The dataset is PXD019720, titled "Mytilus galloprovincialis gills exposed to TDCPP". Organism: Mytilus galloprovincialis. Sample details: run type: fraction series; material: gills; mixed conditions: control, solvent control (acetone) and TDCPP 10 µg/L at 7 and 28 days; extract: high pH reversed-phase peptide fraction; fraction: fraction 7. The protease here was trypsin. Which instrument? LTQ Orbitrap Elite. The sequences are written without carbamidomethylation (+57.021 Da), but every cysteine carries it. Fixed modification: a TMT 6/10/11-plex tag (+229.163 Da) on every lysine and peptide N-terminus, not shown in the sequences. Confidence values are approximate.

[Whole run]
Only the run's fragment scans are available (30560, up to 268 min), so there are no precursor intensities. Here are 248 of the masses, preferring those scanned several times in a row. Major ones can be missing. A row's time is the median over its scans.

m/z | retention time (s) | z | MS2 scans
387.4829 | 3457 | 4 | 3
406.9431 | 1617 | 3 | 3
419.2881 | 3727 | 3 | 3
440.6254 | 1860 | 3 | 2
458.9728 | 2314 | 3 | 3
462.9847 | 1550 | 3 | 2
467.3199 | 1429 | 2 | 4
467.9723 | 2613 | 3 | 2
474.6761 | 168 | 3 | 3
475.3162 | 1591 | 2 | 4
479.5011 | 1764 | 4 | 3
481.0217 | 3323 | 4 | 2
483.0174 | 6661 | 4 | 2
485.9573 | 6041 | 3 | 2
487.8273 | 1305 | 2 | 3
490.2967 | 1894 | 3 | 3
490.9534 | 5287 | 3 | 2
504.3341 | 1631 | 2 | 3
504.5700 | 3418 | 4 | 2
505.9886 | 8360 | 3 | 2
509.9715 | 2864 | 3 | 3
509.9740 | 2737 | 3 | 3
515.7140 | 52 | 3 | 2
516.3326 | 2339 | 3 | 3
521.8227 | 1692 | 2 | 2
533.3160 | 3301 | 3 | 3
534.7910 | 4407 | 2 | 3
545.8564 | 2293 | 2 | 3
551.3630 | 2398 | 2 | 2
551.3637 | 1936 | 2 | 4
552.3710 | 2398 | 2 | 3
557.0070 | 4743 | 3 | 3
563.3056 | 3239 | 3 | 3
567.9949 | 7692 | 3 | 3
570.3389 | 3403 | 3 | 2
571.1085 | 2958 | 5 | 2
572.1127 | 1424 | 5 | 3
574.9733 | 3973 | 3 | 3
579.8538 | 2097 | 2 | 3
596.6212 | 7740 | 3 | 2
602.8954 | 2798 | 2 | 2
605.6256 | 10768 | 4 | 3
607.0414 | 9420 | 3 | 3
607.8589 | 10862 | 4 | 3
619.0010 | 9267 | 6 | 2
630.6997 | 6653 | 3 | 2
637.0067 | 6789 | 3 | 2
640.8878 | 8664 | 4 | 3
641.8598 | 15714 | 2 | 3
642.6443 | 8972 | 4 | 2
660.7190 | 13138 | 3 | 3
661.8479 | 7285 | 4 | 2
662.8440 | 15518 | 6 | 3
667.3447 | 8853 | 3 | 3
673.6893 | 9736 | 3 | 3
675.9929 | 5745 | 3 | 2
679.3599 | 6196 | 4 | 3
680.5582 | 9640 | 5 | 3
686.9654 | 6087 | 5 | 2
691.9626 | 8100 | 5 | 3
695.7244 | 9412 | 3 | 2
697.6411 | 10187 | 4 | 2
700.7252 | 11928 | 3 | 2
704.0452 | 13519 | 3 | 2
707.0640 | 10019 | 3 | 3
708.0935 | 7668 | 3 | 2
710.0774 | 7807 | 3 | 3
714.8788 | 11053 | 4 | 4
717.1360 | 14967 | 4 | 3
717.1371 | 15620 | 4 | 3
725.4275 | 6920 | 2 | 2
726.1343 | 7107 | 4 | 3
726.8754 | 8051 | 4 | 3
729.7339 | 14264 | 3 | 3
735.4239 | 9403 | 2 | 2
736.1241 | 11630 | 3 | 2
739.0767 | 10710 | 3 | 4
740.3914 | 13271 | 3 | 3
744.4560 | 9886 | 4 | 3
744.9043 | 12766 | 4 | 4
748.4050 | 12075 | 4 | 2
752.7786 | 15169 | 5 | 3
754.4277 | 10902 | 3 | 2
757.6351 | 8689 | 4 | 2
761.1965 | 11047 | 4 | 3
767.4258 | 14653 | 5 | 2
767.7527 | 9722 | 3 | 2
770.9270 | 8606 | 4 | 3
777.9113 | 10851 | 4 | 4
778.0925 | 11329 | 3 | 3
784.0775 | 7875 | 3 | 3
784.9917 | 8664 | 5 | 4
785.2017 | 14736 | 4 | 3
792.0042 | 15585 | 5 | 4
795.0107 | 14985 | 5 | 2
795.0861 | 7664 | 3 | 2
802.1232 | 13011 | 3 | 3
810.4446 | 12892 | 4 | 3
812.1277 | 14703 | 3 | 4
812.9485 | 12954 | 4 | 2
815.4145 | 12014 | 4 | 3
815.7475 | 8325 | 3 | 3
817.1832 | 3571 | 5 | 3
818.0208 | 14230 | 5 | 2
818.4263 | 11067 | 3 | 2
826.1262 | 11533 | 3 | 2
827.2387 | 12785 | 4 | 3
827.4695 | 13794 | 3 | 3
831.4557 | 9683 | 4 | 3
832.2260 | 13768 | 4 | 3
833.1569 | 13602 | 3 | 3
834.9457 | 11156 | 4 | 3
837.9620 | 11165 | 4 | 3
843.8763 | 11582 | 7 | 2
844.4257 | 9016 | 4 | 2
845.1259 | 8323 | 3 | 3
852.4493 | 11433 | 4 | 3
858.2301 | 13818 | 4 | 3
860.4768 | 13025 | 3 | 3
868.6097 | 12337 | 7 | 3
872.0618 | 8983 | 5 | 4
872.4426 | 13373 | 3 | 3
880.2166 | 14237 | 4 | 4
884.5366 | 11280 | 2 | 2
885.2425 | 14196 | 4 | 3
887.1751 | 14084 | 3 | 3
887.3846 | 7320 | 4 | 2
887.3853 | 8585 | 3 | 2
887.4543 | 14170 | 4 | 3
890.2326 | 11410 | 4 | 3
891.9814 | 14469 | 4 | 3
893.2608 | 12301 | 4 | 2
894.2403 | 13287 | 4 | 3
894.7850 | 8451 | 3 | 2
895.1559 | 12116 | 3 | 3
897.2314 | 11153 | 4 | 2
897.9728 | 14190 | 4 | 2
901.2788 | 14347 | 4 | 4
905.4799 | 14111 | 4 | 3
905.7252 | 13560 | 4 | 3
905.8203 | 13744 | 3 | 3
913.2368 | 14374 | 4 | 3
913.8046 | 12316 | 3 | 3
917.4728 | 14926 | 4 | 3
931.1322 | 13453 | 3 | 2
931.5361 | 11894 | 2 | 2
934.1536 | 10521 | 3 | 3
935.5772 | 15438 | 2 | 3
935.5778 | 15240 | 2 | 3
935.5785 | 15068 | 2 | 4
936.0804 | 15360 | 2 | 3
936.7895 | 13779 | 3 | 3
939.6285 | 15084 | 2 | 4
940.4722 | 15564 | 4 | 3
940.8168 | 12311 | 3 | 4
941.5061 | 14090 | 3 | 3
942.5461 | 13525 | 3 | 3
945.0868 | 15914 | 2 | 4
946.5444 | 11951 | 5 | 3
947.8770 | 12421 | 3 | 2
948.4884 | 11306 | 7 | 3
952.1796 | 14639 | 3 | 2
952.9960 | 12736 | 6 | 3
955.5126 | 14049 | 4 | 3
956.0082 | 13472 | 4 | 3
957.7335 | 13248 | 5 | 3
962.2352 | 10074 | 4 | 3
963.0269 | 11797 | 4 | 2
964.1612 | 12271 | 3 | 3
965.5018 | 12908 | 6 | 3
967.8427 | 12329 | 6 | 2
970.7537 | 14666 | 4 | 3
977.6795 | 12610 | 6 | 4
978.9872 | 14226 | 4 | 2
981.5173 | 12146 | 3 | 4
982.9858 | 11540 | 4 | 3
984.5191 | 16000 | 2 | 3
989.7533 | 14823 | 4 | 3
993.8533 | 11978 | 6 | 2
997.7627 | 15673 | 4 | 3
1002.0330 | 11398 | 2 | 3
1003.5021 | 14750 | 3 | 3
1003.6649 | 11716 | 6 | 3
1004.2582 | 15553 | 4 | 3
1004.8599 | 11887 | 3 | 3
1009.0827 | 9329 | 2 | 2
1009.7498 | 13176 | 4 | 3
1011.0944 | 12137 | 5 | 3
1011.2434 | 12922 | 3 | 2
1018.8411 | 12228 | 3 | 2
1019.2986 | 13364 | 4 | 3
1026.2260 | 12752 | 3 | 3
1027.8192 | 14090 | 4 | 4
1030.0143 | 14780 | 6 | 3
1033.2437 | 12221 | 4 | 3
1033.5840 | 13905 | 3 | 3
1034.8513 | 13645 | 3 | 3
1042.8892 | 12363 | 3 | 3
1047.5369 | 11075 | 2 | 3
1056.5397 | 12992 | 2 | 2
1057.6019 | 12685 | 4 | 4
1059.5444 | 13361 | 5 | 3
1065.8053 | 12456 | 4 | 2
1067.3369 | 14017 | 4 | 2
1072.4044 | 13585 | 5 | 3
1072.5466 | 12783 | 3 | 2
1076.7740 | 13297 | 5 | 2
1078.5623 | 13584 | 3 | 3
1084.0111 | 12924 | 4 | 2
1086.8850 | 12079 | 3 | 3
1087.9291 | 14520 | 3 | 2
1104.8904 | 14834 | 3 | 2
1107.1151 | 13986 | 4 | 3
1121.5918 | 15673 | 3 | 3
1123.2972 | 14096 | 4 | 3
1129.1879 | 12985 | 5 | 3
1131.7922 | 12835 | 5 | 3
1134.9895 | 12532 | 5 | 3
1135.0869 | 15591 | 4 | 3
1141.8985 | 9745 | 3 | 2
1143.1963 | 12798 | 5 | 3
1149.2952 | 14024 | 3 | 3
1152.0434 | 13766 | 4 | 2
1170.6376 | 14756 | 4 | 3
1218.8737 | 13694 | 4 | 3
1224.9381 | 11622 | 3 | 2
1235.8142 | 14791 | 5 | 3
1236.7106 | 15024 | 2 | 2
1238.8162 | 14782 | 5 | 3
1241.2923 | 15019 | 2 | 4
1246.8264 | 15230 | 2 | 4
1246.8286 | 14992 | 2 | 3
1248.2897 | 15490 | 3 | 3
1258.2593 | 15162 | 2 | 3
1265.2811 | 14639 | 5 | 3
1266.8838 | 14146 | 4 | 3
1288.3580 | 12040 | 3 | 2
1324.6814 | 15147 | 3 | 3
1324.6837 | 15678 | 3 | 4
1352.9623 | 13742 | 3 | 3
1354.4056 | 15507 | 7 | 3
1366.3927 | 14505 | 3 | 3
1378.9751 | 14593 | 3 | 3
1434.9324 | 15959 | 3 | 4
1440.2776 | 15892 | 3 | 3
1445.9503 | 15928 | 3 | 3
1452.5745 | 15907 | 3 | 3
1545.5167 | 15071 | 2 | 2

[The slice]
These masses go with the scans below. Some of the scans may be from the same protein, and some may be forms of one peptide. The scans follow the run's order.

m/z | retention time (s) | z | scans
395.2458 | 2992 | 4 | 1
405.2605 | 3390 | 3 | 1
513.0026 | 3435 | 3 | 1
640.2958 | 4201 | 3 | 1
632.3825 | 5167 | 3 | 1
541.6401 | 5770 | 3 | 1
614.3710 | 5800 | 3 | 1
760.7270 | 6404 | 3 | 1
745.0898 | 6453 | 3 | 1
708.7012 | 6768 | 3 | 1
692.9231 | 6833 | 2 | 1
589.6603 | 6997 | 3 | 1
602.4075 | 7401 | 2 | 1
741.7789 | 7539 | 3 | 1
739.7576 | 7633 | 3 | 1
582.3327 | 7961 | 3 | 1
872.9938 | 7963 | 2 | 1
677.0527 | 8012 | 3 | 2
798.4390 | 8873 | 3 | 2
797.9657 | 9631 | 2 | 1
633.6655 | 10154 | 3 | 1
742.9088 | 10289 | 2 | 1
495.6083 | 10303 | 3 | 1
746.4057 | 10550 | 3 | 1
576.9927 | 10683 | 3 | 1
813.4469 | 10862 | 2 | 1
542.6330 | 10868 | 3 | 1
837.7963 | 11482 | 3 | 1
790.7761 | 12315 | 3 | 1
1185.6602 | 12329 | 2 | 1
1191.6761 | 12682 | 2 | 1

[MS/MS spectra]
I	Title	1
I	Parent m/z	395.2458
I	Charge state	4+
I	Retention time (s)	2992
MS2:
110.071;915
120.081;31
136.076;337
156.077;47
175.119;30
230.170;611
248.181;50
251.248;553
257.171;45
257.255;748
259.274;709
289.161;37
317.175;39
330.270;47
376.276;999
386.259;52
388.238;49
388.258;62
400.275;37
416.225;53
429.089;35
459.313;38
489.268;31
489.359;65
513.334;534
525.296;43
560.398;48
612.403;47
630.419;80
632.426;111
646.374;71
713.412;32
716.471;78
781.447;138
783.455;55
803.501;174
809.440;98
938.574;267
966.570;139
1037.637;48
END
Fragment annotation:
- y1, 376.276
- y2, 513.334
- y2++, 257.171
- y3, 612.403
- y4++, 388.238
- b2, 716.471
- b3, 803.501
- b4, 966.570
- a4, 938.574
- imm H, 110.071
- imm Y, 136.076
- whole tag, 230.170
Peptide candidates:
  KESYVHK | almost certain, 99%

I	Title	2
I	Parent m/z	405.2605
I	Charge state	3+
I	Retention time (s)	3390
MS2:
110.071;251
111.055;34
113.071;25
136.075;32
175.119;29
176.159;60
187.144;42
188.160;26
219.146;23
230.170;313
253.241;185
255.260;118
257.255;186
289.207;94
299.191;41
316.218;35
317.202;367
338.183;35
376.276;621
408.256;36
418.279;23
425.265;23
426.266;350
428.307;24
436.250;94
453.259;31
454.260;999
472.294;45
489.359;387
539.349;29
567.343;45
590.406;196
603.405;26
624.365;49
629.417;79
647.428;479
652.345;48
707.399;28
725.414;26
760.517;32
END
Fragment annotation:
- y1, 376.276
- y2, 489.359
- y3, 590.406
- y4, 647.428
- y5, 760.517
- b1, 317.202
- b2, 454.260
- b3, 567.343
- b4, 624.365
- b5, 725.414
- y4-H2O, 629.417
- b2-H2O, 436.250
- b5-H2O, 707.399
- a1, 289.207
- a2, 426.266
- a3, 539.349
- imm H, 110.071
- whole tag, 230.170
Peptide candidates:
  SHLGTLK | almost certain, 99%

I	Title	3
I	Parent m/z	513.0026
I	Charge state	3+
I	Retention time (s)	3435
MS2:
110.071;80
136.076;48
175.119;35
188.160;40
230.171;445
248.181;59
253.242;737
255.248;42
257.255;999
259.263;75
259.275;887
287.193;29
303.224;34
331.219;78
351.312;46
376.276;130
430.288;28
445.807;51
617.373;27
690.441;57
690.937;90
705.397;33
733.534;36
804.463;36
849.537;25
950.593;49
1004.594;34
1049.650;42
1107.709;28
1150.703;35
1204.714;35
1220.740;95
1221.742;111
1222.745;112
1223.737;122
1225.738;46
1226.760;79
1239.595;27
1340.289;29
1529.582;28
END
Fragment annotation:
- y1, 376.276
- y2, 733.534
- y6, 1107.709
- b1, 331.219
- b2, 430.288
- b5, 705.397
- b6, 804.463
- a1, 303.224
- whole tag, 230.171
Peptide candidates:
  TVTSSVKK | highly likely, 85%

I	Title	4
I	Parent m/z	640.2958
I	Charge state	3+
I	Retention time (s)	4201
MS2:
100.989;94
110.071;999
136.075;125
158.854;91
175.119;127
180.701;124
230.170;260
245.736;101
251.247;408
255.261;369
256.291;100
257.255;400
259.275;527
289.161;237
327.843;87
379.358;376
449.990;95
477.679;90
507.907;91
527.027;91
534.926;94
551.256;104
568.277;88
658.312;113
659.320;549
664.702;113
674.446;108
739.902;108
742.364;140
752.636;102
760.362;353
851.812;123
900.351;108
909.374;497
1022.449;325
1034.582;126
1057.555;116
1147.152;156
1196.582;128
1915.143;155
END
Fragment annotation:
- y1, 175.119
- y2, 289.161
- y4, 551.256
- y8, 909.374
- y9, 1022.449
- b5, 659.320
- b6, 760.362
- b6-H2O, 742.364
- imm H, 110.071
- whole tag, 230.170
Peptide candidates:
  S[Dehydrated]TSGDTHLGGEDFDNR | less likely, 15%
  STS[Dehydrated]GDTHLGGEDFDNR | less likely, 15%
  ST[Dehydrated]SGDTHLGGEDFDNR | less likely, 10%
These differ only in where the modification sits.

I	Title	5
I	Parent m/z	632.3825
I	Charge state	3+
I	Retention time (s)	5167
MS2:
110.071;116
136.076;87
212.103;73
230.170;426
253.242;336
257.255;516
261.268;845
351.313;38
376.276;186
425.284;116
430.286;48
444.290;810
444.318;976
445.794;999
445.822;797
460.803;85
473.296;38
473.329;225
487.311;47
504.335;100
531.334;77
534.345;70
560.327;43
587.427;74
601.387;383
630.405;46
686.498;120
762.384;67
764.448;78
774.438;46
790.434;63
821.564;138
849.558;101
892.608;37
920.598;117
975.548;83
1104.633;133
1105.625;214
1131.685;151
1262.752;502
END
Fragment annotation:
- y1, 376.276
- y2, 504.335
- y3, 601.387
- y4, 764.448
- y6, 975.548
- b1, 587.427
- b2, 686.498
- b3, 849.558
- b3++, 425.284
- b4, 920.598
- b4++, 460.803
- b6, 1131.685
- y2-NH3, 487.311
- a3, 821.564
- a4, 892.608
- imm Y, 136.076
- whole tag, 230.170
Peptide candidates:
  KVYAPNYPQK | almost certain, 99%

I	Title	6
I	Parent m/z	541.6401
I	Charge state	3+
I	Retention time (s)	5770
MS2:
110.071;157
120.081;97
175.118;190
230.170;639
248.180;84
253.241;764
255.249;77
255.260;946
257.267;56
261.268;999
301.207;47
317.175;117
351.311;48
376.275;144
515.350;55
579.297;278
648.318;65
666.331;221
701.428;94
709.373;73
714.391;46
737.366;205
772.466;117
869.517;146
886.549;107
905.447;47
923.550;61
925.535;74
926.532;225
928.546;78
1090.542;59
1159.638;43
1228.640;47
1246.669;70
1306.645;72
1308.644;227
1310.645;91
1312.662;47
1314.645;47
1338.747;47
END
Fragment annotation:
- y1, 175.118
- y5, 886.549
- y8, 1159.638
- y9, 1246.669
- b3, 579.297
- b4, 666.331
- b5, 737.366
- b7, 905.447
- y2-NH3, 515.350
- y3-NH3, 701.428
- y4-NH3, 772.466
- y5-NH3, 869.517
- b4-H2O, 648.318
- a5, 709.373
- imm F, 120.081
- whole tag, 230.170
Peptide candidates:
  FSDSAPAWKR | almost certain, 99%

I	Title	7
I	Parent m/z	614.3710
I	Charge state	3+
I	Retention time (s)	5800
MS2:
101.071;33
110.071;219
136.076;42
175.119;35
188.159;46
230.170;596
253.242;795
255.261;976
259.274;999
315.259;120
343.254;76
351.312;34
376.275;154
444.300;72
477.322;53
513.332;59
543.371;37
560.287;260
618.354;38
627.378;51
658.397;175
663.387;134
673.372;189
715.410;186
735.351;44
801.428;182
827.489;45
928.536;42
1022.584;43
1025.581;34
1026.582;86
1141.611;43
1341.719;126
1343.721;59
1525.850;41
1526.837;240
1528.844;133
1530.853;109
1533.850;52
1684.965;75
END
Fragment annotation:
- y1, 376.275
- y2, 477.322
- y4, 663.387
- b1, 343.254
- b2, 444.300
- b3, 543.371
- b4, 658.397
- a1, 315.259
- imm Y, 136.076
- whole tag, 230.170
Peptide candidates:
  ITVDYKGETK | highly likely, 90%
Further peaks fit a co-eluting peptide: SNELQLTSLNHK (3+, m/z 614.69): y2 513.332, b3 560.287, y3 627.378, b4 673.372, b5 801.428, y5 827.489, y6 928.536, y11 1525.850

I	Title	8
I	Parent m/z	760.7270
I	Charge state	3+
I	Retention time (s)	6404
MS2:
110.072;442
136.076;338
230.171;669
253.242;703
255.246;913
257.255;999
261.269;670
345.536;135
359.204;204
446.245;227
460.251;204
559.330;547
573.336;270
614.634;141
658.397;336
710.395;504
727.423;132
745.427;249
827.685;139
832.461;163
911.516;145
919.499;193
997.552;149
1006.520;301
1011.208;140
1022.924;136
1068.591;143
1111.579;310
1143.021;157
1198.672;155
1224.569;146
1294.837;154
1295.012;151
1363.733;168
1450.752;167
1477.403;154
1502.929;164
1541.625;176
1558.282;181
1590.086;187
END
Fragment annotation:
- y3, 359.204
- y4, 460.251
- y5, 573.336
- y6, 710.395
- y9, 997.552
- y10, 1111.579
- b2, 446.245
- b3, 559.330
- b4, 658.397
- b5, 745.427
- b6, 832.461
- b7, 919.499
- b8, 1006.520
- b5-H2O, 727.423
- imm H, 110.072
- imm Y, 136.076
- whole tag, 230.171
Peptide candidates:
  TDLVSSSSYNSTVHLTPSR | almost certain, 99%

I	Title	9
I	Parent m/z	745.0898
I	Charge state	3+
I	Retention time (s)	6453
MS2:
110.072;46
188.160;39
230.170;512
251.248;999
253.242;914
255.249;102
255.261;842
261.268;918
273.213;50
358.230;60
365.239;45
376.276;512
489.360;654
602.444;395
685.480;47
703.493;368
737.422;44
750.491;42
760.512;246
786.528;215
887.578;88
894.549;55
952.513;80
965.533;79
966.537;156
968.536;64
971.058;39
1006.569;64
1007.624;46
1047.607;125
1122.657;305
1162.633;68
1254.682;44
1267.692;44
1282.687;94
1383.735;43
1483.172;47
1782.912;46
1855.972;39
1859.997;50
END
Fragment annotation:
- y1, 376.276
- y2, 489.360
- y3, 602.444
- y4, 703.493
- b2, 750.491
- b4, 894.549
- b5, 1007.624
- b6, 1122.657
- b7, 1282.687
- b8, 1383.735
- y4-H2O, 685.480
- y5-CH4SO, 786.528
- y6-CH4SO, 887.578
- y7-CH4SO, 1047.607
- y8-CH4SO, 1162.633
- a1, 365.239
- whole tag, 230.170
Peptide candidates:
  YKGSIDCTM[Oxidation]TIIK | almost certain, 99%

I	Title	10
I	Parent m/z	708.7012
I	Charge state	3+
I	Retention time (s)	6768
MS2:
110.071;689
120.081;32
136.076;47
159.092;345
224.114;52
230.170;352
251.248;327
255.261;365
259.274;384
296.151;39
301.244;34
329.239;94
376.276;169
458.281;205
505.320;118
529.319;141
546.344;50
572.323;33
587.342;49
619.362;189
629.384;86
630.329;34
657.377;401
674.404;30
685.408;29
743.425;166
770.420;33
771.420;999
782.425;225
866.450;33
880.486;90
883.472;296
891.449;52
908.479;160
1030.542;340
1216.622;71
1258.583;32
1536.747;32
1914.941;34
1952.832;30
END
Fragment annotation:
- y1, 376.276
- y2, 505.320
- y3, 619.362
- y4, 782.425
- y5, 883.472
- y6, 1030.542
- y7, 1216.622
- b1, 329.239
- b2, 458.281
- b3, 529.319
- b4, 657.377
- b5, 771.420
- b6, 908.479
- y5-NH3, 866.450
- b6-NH3, 891.449
- a1, 301.244
- a4, 629.384
- a5, 743.425
- a6, 880.486
- imm H, 110.071
- imm F, 120.081
- imm Y, 136.076
- imm W, 159.092
- whole tag, 230.170
Peptide candidates:
  VEAQNHWFTYNEK | almost certain, 99%

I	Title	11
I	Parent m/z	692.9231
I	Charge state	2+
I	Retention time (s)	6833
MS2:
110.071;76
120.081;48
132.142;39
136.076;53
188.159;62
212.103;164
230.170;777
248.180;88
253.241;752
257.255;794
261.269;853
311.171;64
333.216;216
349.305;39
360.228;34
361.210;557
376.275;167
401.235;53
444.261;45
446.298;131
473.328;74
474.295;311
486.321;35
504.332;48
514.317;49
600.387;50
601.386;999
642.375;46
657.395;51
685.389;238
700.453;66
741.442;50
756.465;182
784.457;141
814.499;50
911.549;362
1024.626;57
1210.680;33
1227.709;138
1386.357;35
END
Fragment annotation:
- y1, 376.275
- y2, 504.332
- y3, 601.386
- y4, 700.453
- y5, 814.499
- y6, 911.549
- y7, 1024.626
- b1, 361.210
- b2, 474.295
- b4, 685.389
- b5, 784.457
- y2-H2O, 486.321
- a1, 333.216
- a2, 446.298
- a4, 657.395
- a5, 756.465
- int(PN), 212.103
- int(PNV), 311.171
- whole tag, 230.170
Peptide candidates:
  MLPNVPQK | almost certain, 99%

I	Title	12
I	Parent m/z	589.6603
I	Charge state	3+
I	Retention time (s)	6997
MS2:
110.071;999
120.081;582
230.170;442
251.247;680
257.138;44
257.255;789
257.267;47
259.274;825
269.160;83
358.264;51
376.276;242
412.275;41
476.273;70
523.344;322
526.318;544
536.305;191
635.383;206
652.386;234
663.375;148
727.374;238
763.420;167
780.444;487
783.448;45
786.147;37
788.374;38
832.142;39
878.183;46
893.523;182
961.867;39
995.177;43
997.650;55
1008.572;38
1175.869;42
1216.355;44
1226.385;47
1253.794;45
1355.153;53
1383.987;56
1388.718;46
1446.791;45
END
Fragment annotation:
- y1, 376.276
- y2, 523.344
- y3, 652.386
- y4, 780.444
- y5, 893.523
- b2, 476.273
- b4, 727.374
- y1-H2O, 358.264
- y4-NH3, 763.420
- b2-CH4SO, 412.275
- b3-CH4SO, 526.318
- b4-CH4SO, 663.375
- imm H, 110.071
- imm F, 120.081
- whole tag, 230.170
Peptide candidates:
  M[Oxidation]VNHFIQEFK | almost certain, 99%

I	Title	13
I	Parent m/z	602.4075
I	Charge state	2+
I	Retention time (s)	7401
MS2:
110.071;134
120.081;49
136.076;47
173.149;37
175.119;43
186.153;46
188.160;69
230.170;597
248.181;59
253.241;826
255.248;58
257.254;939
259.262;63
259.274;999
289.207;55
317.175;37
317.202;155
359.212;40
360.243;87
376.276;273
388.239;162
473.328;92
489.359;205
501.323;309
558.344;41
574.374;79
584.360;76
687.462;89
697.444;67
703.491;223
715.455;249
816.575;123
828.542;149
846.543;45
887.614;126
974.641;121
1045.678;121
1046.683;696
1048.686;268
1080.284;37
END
Fragment annotation:
- y1, 376.276
- y2, 489.359
- y4, 703.491
- y5, 816.575
- y6, 887.614
- b1, 317.202
- b2, 388.239
- b3, 501.323
- b5, 715.455
- b6, 828.542
- b4-H2O, 584.360
- b5-H2O, 697.444
- a1, 289.207
- a2, 360.243
- a3, 473.328
- a5, 687.462
- whole tag, 230.170
Peptide candidates:
  SALTILK | more likely than not, 70%

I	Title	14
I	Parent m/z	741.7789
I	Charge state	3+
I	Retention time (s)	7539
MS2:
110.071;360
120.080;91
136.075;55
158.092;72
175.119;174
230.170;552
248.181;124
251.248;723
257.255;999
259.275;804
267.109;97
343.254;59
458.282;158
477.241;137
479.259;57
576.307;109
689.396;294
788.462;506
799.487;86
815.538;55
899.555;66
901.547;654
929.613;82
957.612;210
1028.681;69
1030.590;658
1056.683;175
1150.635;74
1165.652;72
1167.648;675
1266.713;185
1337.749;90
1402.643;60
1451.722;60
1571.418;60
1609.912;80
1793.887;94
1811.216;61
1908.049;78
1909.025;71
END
Fragment annotation:
- y1, 175.119
- y5, 477.241
- y6, 576.307
- y7, 689.396
- y8, 788.462
- y9, 901.547
- y10, 1030.590
- y11, 1167.648
- y12, 1266.713
- y13, 1337.749
- b1, 343.254
- b2, 458.282
- b3, 815.538
- b5, 957.612
- b6, 1056.683
- y1-NH3, 158.092
- a5, 929.613
- a6, 1028.681
- int(HE), 267.109
- int(VHEI), 479.259
- imm H, 110.071
- whole tag, 230.170
Peptide candidates:
  LDKAAVHEIVLVGGSTR | almost certain, 99%

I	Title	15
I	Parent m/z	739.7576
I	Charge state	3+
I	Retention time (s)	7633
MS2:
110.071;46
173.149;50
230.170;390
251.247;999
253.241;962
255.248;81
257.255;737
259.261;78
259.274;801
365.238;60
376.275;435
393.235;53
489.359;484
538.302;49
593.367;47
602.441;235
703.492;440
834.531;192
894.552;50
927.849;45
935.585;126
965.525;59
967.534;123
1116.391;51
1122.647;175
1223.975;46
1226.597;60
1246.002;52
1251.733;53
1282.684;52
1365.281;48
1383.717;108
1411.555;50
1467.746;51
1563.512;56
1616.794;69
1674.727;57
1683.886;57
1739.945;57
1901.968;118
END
Relative to scan 9, this peptide measures about 16.00 Da lighter. Shared peaks include scan 9's b4, b6, b7, b8, y1, y2, y3 and y4.
Fragment annotation:
- y1, 376.275
- y2, 489.359
- y3, 602.441
- y4, 703.492
- y5, 834.531
- y6, 935.585
- y11, 1467.746
- b1, 393.235
- b4, 894.552
- b6, 1122.647
- b7, 1282.684
- b8, 1383.717
- a1, 365.238
- whole tag, 230.170
Peptide candidates:
  YKGSIDCTMTIIK | almost certain, 99%

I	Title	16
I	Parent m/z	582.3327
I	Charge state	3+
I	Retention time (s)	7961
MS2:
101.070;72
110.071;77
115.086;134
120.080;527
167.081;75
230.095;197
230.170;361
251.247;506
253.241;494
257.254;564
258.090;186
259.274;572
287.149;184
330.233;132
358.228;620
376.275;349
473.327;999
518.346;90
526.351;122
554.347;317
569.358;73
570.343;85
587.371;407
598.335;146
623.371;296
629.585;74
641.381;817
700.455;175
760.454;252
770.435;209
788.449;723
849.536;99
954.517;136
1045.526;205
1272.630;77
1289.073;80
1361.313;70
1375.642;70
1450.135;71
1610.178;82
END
Fragment annotation:
- y1, 376.275
- y2, 473.327
- y3, 587.371
- y4, 700.455
- b1, 358.228
- b3, 554.347
- b4, 641.381
- b5, 788.449
- b7, 1045.526
- y3-H2O, 569.358
- y3-NH3, 570.343
- b4-H2O, 623.371
- b5-H2O, 770.435
- a1, 330.233
- a3, 526.351
- a5, 760.454
- int(PC-CO), 230.095
- int(PC), 258.090
- imm Q, 101.070
- imm F, 120.080
- whole tag, 230.170
Peptide candidates:
  QPVSFPCINPK | almost certain, 99%

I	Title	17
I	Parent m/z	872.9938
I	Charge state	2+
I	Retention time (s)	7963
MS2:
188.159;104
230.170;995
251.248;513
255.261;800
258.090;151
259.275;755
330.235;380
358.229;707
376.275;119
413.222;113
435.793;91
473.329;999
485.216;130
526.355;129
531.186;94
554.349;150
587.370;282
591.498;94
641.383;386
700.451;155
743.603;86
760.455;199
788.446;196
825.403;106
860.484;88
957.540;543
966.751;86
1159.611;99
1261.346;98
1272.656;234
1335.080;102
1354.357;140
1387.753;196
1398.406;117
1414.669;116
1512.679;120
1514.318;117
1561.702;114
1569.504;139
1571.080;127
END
The same neutral mass as scan 16, at another charge and at about the same time. The peaks in common include scan 16's b1, b3, b4, b5, y1, y2, y3 and y4.
Fragment annotation:
- y1, 376.275
- y2, 473.329
- y3, 587.370
- y4, 700.451
- y5, 860.484
- y6, 957.540
- y10, 1387.753
- b1, 358.229
- b3, 554.349
- b4, 641.383
- b5, 788.446
- b9, 1272.656
- a1, 330.235
- a3, 526.355
- a5, 760.455
- int(PC), 258.090
- int(PCIN), 485.216
- whole tag, 230.170
Peptide candidates:
  QPVSFPCINPK | almost certain, 99%

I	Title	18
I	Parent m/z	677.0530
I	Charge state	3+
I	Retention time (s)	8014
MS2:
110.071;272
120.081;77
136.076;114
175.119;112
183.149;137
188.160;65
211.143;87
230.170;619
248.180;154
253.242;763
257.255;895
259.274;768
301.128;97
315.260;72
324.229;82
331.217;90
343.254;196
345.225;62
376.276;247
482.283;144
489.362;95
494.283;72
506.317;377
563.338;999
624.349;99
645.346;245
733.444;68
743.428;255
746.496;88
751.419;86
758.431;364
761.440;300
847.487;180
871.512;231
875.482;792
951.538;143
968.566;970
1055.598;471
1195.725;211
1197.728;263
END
Fragment annotation:
- y1, 175.119
- y3, 345.225
- y4, 482.283
- y5, 645.346
- y6, 758.431
- y7, 871.512
- y8, 968.566
- y9, 1055.598
- b1, 343.254
- b2, 506.317
- b3, 563.338
- b5, 761.440
- b6, 875.482
- y8-NH3, 951.538
- b5-H2O, 743.428
- a1, 315.260
- a5, 733.444
- a6, 847.487
- int(PI-CO), 183.149
- int(PI), 211.143
- int(YH), 301.128
- int(PII), 324.229
- int(PIIYH), 624.349
- imm H, 110.071
- imm Y, 136.076
- whole tag, 230.170
Peptide candidates:
  LYGPTNVSPIIYHVAR | almost certain, 99%

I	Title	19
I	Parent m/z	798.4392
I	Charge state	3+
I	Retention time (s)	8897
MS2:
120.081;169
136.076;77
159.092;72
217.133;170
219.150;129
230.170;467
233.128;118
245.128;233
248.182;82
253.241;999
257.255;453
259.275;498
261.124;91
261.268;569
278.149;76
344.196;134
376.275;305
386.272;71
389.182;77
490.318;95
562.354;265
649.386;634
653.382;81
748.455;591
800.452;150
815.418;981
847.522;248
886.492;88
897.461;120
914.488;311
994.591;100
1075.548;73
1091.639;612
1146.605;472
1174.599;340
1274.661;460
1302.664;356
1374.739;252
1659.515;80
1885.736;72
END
Fragment annotation:
- y1, 376.275
- y2, 562.354
- y3, 649.386
- y4, 748.455
- y5, 847.522
- y6, 994.591
- y7, 1091.639
- b1, 386.272
- b5, 815.418
- b6, 914.488
- b8, 1174.599
- b9, 1302.664
- b6-NH3, 897.461
- a6, 886.492
- a8, 1146.605
- a9, 1274.661
- int(PF-CO), 217.133
- int(PY-CO), 233.128
- int(PF), 245.128
- int(PY), 261.124
- int(PFV), 344.196
- int(PYQ), 389.182
- imm F, 120.081
- imm Y, 136.076
- imm W, 159.092
- whole tag, 230.170
Peptide candidates:
  RGQEDVPYQPFVVSWK | almost certain, 99%

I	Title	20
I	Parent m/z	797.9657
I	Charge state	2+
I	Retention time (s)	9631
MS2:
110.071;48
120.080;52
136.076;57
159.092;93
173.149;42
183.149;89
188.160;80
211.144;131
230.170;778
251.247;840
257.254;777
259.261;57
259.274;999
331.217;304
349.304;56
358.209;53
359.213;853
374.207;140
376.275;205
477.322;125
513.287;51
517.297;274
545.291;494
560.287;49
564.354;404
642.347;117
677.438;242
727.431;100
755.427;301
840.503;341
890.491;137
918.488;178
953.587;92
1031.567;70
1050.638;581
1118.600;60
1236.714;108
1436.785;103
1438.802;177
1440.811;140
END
Fragment annotation:
- y1, 376.275
- y2, 477.322
- y3, 564.354
- y4, 677.438
- y5, 840.503
- y6, 953.587
- y7, 1050.638
- y8, 1236.714
- b1, 359.213
- b2, 545.291
- b3, 642.347
- b4, 755.427
- b5, 918.488
- b6, 1031.567
- b7, 1118.600
- a1, 331.217
- a2, 517.297
- a4, 727.431
- a5, 890.491
- int(PL-CO), 183.149
- int(PL), 211.144
- int(PLY), 374.207
- int(WPLY), 560.287
- imm Y, 136.076
- imm W, 159.092
- whole tag, 230.170
Peptide candidates:
  EWPLYLSTK | almost certain, 99%

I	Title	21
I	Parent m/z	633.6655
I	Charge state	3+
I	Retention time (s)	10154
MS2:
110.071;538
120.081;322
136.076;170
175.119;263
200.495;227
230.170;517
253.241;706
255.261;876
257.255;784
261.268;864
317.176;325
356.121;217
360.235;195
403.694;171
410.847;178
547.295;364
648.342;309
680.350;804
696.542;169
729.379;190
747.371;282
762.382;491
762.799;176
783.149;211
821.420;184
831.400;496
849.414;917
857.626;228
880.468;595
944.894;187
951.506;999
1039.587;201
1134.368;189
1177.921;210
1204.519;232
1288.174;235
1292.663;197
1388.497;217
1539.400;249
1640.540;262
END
Fragment annotation:
- y1, 175.119
- y5, 680.350
- y7, 880.468
- y8, 951.506
- b3, 547.295
- b4, 648.342
- b5, 762.382
- b6, 849.414
- b6-H2O, 831.400
- a6, 821.420
- imm F, 120.081
- whole tag, 230.170
Peptide candidates:
  ETSTNSVASIFAWTR | almost certain, 99%

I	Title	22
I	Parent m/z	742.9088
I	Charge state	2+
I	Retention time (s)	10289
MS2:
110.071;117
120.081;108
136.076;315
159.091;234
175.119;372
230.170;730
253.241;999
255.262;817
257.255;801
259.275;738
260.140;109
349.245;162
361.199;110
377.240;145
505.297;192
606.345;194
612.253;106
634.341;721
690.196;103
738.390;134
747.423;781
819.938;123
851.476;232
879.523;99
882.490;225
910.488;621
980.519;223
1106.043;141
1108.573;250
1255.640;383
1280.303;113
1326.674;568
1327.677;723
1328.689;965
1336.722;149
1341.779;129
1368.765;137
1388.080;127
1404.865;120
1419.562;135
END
Fragment annotation:
- y1, 175.119
- y2, 361.199
- y5, 738.390
- y6, 851.476
- y7, 980.519
- y8, 1108.573
- b1, 377.240
- b2, 505.297
- b3, 634.341
- b4, 747.423
- b5, 910.488
- a1, 349.245
- a3, 606.345
- a5, 882.490
- imm F, 120.081
- imm Y, 136.076
- imm W, 159.091
- whole tag, 230.170
Peptide candidates:
  FQELYITWR | almost certain, 99%

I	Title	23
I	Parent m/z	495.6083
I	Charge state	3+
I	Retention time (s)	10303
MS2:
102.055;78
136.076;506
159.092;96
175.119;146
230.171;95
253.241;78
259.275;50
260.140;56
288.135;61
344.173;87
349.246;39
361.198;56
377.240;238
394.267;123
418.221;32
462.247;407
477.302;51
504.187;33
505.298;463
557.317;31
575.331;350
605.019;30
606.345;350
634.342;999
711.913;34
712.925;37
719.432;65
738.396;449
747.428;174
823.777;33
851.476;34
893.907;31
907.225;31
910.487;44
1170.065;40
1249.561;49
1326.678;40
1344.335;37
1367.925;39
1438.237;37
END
The same neutral mass as scan 22, at another charge and at about the same time. Shared peaks include that scan's b2, b3, b4, b5, y1, y2, y5 and y6.
Fragment annotation:
- y1, 175.119
- y2, 361.198
- y3, 462.247
- y4, 575.331
- y5, 738.396
- y6, 851.476
- b1, 377.240
- b2, 505.298
- b3, 634.342
- b4, 747.428
- b5, 910.487
- y2-NH3, 344.173
- y4-H2O, 557.317
- a1, 349.246
- a2, 477.302
- a3, 606.345
- a4, 719.432
- int(TW-CO), 260.140
- int(TW), 288.135
- imm E, 102.055
- imm Y, 136.076
- imm W, 159.092
- whole tag, 230.171
Peptide candidates:
  FQELYITWR | almost certain, 99%

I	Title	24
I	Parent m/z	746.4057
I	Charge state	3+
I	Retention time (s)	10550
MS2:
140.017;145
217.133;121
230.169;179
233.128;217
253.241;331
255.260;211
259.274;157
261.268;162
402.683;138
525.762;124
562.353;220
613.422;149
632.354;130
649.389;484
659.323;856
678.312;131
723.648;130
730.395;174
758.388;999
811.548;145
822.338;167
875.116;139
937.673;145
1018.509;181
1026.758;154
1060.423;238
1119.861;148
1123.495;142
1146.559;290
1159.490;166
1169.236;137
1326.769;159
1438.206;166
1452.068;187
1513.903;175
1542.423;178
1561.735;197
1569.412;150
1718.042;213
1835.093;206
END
Against scan 19, this peptide measures about 156.10 Da lighter. The peaks in common include that scan's y2 and y3. Shifted by that mass: scan 19's b5 to 659.323 (b4 here), b6 to 758.388 (b5 here), b8 to 1018.509 (b7 here), b9 to 1146.559 (b8 here).
Fragment annotation:
- y2, 562.353
- y3, 649.389
- b4, 659.323
- b5, 758.388
- b7, 1018.509
- b8, 1146.559
- y3-NH3, 632.354
- a5, 730.395
- whole tag, 230.169
Peptide candidates:
  GQEDVPYQPFVVSWK | highly likely, 90%

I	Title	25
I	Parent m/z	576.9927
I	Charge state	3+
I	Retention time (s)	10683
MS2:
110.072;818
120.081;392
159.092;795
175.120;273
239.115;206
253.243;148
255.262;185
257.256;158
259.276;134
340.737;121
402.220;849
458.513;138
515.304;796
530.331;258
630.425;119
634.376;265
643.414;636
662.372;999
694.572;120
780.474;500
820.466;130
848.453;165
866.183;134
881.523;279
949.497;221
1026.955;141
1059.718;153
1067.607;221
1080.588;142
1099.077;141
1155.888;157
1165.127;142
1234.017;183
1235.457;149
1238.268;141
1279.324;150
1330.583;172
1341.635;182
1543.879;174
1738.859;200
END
Fragment annotation:
- y1, 175.120
- y4, 530.331
- y5, 643.414
- y6, 780.474
- y7, 881.523
- y8, 1067.607
- b2, 402.220
- b3, 515.304
- b4, 662.372
- b5, 848.453
- b6, 949.497
- a4, 634.376
- int(TH), 239.115
- imm H, 110.072
- imm F, 120.081
- imm W, 159.092
Peptide candidates:
  GDIFWTHLELLR | almost certain, 99%

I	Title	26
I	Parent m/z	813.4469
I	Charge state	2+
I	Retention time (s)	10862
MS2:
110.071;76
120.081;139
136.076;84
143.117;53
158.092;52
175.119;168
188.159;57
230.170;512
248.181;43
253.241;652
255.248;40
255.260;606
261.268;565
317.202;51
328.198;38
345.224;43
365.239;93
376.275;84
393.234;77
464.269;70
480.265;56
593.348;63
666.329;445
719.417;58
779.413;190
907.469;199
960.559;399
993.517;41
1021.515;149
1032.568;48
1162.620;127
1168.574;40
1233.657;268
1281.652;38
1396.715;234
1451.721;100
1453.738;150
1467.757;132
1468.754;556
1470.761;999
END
Fragment annotation:
- y1, 175.119
- y3, 345.224
- y6, 719.417
- y8, 960.559
- y10, 1162.620
- y11, 1233.657
- b1, 393.234
- b2, 464.269
- b4, 666.329
- b5, 779.413
- b6, 907.469
- b7, 1021.515
- b8, 1168.574
- b9, 1281.652
- y1-NH3, 158.092
- y3-NH3, 328.198
- a1, 365.239
- a7, 993.517
- imm F, 120.081
- imm Y, 136.076
- whole tag, 230.170
Peptide candidates:
  YASDLQNFLGIR | almost certain, 99%

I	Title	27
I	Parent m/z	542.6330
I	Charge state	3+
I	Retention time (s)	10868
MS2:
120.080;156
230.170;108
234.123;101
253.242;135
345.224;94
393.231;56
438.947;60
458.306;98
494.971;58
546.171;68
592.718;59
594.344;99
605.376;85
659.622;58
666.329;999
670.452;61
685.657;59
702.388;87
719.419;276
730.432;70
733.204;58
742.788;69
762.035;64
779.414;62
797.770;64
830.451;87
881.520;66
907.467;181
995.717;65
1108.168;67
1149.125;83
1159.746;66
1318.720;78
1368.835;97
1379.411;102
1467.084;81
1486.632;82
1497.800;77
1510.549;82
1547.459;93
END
The same neutral mass as scan 26, in a different charge state and at about the same time. Recurring here: scan 26's b1, b4, b5, b6, y3 and y6.
Fragment annotation:
- y3, 345.224
- y4, 458.306
- y5, 605.376
- y6, 719.419
- b1, 393.231
- b4, 666.329
- b5, 779.414
- b6, 907.467
- y6-NH3, 702.388
- y7-NH3, 830.451
- imm F, 120.080
- whole tag, 230.170
Peptide candidates:
  YASDLQNFLGIR | almost certain, 99%

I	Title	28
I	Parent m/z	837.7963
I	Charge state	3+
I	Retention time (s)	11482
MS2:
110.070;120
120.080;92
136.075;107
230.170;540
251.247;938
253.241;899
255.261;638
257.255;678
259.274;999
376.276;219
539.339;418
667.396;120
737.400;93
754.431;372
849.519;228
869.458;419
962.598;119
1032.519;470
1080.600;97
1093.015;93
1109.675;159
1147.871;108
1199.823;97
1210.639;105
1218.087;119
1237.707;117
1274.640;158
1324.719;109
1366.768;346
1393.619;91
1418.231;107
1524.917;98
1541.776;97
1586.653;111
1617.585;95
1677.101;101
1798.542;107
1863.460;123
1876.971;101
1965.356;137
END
Fragment annotation:
- y1, 376.276
- y2, 539.339
- y3, 667.396
- y4, 754.431
- y5, 869.458
- y6, 1032.519
- y8, 1274.640
- b3, 849.519
- b4, 962.598
- b5, 1109.675
- b7, 1366.768
- y4-NH3, 737.400
- imm F, 120.080
- imm Y, 136.075
- whole tag, 230.170
Peptide candidates:
  FKDIFQEIYDSQYK | almost certain, 99%

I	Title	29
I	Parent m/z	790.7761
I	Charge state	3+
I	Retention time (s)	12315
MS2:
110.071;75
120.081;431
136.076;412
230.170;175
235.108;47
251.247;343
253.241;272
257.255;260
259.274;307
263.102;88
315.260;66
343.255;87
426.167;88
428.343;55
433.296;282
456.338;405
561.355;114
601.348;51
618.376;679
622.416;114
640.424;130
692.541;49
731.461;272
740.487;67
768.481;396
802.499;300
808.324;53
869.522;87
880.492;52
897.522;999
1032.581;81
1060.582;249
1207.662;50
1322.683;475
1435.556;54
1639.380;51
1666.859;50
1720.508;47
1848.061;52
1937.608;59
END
Fragment annotation:
- y2, 433.296
- y3, 561.355
- y4, 618.376
- y5, 731.461
- y6, 802.499
- b1, 343.255
- b2, 456.338
- b4, 640.424
- b5, 768.481
- b6, 897.522
- b7, 1060.582
- b8, 1207.662
- b9, 1322.683
- y4-NH3, 601.348
- b4-H2O, 622.416
- b6-NH3, 880.492
- a1, 315.260
- a2, 428.343
- a5, 740.487
- int(FD-CO), 235.108
- int(FD), 263.102
- int(YFD), 426.167
- imm F, 120.081
- imm Y, 136.076
- whole tag, 230.170
Peptide candidates:
  ILPSQEYFDFVAIGQGK | almost certain, 99%

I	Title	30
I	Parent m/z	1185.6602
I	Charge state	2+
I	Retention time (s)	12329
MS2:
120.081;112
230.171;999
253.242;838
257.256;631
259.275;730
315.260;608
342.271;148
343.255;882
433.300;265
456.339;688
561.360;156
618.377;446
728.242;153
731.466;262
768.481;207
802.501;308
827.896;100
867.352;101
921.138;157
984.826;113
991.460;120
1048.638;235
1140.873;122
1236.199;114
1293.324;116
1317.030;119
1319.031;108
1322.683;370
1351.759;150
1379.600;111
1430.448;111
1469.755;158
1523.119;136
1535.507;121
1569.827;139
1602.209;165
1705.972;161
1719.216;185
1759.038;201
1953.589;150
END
Same neutral mass as scan 29, in a different charge state and at about the same time. The peaks in common include that scan's b2, b5, b9, y2, y3, y4, y5 and y6.
Fragment annotation:
- y2, 433.300
- y3, 561.360
- y4, 618.377
- y5, 731.466
- y6, 802.501
- y8, 1048.638
- b1, 343.255
- b2, 456.339
- b5, 768.481
- b9, 1322.683
- b10, 1469.755
- a1, 315.260
- imm F, 120.081
- whole tag, 230.171
Peptide candidates:
  ILPSQEYFDFVAIGQGK | almost certain, 99%

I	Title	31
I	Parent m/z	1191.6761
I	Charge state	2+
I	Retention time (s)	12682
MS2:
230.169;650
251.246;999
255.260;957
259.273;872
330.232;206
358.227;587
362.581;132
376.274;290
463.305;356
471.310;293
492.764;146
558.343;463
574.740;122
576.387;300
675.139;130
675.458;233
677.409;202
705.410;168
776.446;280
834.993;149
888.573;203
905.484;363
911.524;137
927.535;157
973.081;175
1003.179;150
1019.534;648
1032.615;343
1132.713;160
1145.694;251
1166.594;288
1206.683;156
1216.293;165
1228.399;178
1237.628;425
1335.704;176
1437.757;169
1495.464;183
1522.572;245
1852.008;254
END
Fragment annotation:
- y1, 376.274
- y2, 463.305
- y3, 576.387
- y4, 675.458
- y7, 888.573
- y9, 1032.615
- y10, 1145.694
- b1, 358.227
- b2, 471.310
- b3, 558.343
- b4, 705.410
- b5, 776.446
- b6, 905.484
- b7, 1019.534
- b8, 1166.594
- b9, 1237.628
- b11, 1437.757
- a1, 330.232
- whole tag, 230.169
Peptide candidates:
  QLSFAENFALSGAAAVISK | almost certain, 99%

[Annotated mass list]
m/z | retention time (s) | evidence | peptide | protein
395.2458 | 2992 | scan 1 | KESYVHK | Protein mago nashi (A0A8B6DB10)
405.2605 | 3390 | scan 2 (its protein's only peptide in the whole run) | SHLGTLK | Aggrecan x1 core isoform (A0A3L5TSB6) (rests on one peptide)
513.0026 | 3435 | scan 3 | TVTSSVKK | Chromo domain-containing protein (A0A8B6CJE0)
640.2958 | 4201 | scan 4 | S[Dehydrated]TSGDTHLGGEDFDNR (only a guess) | Heat shock 70kDa protein 1/8 (A0A8B6E734), if the peptide is right
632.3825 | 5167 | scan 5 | KVYAPNYPQK | Protein SSUH2 homolog (A0A8B6GUS4)
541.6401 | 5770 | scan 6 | FSDSAPAWKR | Chromo domain-containing protein (A0A8B6CJE0)
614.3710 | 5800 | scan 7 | ITVDYKGETK | a variant or close relative of Heat shock 70kDa protein 1/8 (A0A8B6E734)
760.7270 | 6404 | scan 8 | TDLVSSSSYNSTVHLTPSR | Ran-binding protein 3 (A0A8B6GXA0)
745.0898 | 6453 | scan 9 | YKGSIDCTM[Oxidation]TIIK | ADP/ATP translocase (A0A8B6GV47)
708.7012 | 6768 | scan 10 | VEAQNHWFTYNEK | Proteasome subunit alpha type (A0A8B6FI99)
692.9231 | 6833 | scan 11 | MLPNVPQK | Copine-3 (A0A8B6HA48)
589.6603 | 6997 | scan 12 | M[Oxidation]VNHFIQEFK | Heat shock 70kDa protein 1/8 (A0A8B6E734)
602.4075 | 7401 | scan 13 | SALTILK (uncertain) | Proteasome subunit alpha type (A0A8B6FI99), if the peptide is right
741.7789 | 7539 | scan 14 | LDKAAVHEIVLVGGSTR | Heat shock 70kDa protein 1/8 (A0A8B6E734)
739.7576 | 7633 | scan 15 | YKGSIDCTMTIIK | ADP/ATP translocase (A0A8B6GV47)
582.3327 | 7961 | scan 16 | QPVSFPCINPK | Copine-3 (A0A8B6HA48)
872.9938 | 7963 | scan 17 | QPVSFPCINPK | Copine-3 (A0A8B6HA48)
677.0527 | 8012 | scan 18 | LYGPTNVSPIIYHVAR | Copine-3 (A0A8B6HA48)
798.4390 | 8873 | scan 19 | RGQEDVPYQPFVVSWK | Secreted protein (A0A8B6EPU2)
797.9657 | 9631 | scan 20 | EWPLYLSTK | isocitrate dehydrogenase (NADP(+)) (A0A8B6C864)
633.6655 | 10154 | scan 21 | ETSTNSVASIFAWTR | isocitrate dehydrogenase (NADP(+)) (A0A8B6C864)
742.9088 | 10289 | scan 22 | FQELYITWR | ADP/ATP translocase (A0A8B6GV47)
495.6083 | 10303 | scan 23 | FQELYITWR | ADP/ATP translocase (A0A8B6GV47)
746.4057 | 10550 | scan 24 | GQEDVPYQPFVVSWK | Secreted protein (A0A8B6EPU2)
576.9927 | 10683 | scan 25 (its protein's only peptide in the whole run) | GDIFWTHLELLR | GA-binding protein transcription factor, alpha (A0A8B6BM16) (rests on one peptide)
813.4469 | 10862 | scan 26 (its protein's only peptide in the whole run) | YASDLQNFLGIR | B box-type domain-containing protein (A0A8B6GPE8) (rests on one peptide)
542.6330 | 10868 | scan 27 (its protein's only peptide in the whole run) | YASDLQNFLGIR | B box-type domain-containing protein (A0A8B6GPE8) (rests on one peptide)
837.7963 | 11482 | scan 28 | FKDIFQEIYDSQYK | isocitrate dehydrogenase (NADP(+)) (A0A8B6C864)
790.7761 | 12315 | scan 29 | ILPSQEYFDFVAIGQGK | Transporter (A0A8B6D558)
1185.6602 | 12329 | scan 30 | ILPSQEYFDFVAIGQGK | Transporter (A0A8B6D558)
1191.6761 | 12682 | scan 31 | QLSFAENFALSGAAAVISK | ADP/ATP translocase (A0A8B6GV47)

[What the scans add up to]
- Scans 3 and 6: 2 peptides of Chromo domain-containing protein (MGAL_10B082718, A0A8B6CJE0). These scans cover residues 140-147 and 153-162 of its 236 residues.
- Scans 7, 12 and 14: 3 peptides of Heat shock 70kDa protein 1/8 (MGAL_10B072421, A0A8B6E734) or of its close relatives. Scan 4 may belong here too.
- Scans 9, 15, 22, 23 and 31: 3 peptides of ADP/ATP translocase (MGAL_10B012675, A0A8B6GV47). These scans cover residues 4-22, 247-259 and 290-298 of its 303 residues.
- Scans 11, 16, 17 and 18: 3 peptides of Copine-3 (MGAL_10B054994, A0A8B6HA48). These scans cover residues 247-257, 395-410 and 538-545 of its 545 residues.
- Scans 19 and 24: 2 peptides of Secreted protein (MGAL_10B009658, A0A8B6EPU2). These scans cover residues 93-108 of its 128 residues.
- Scans 20, 21 and 28: 3 peptides of isocitrate dehydrogenase (NADP(+)) (MGAL_10B082744, A0A8B6C864). These scans cover residues 228-236, 247-260 and 348-362 of its 435 residues.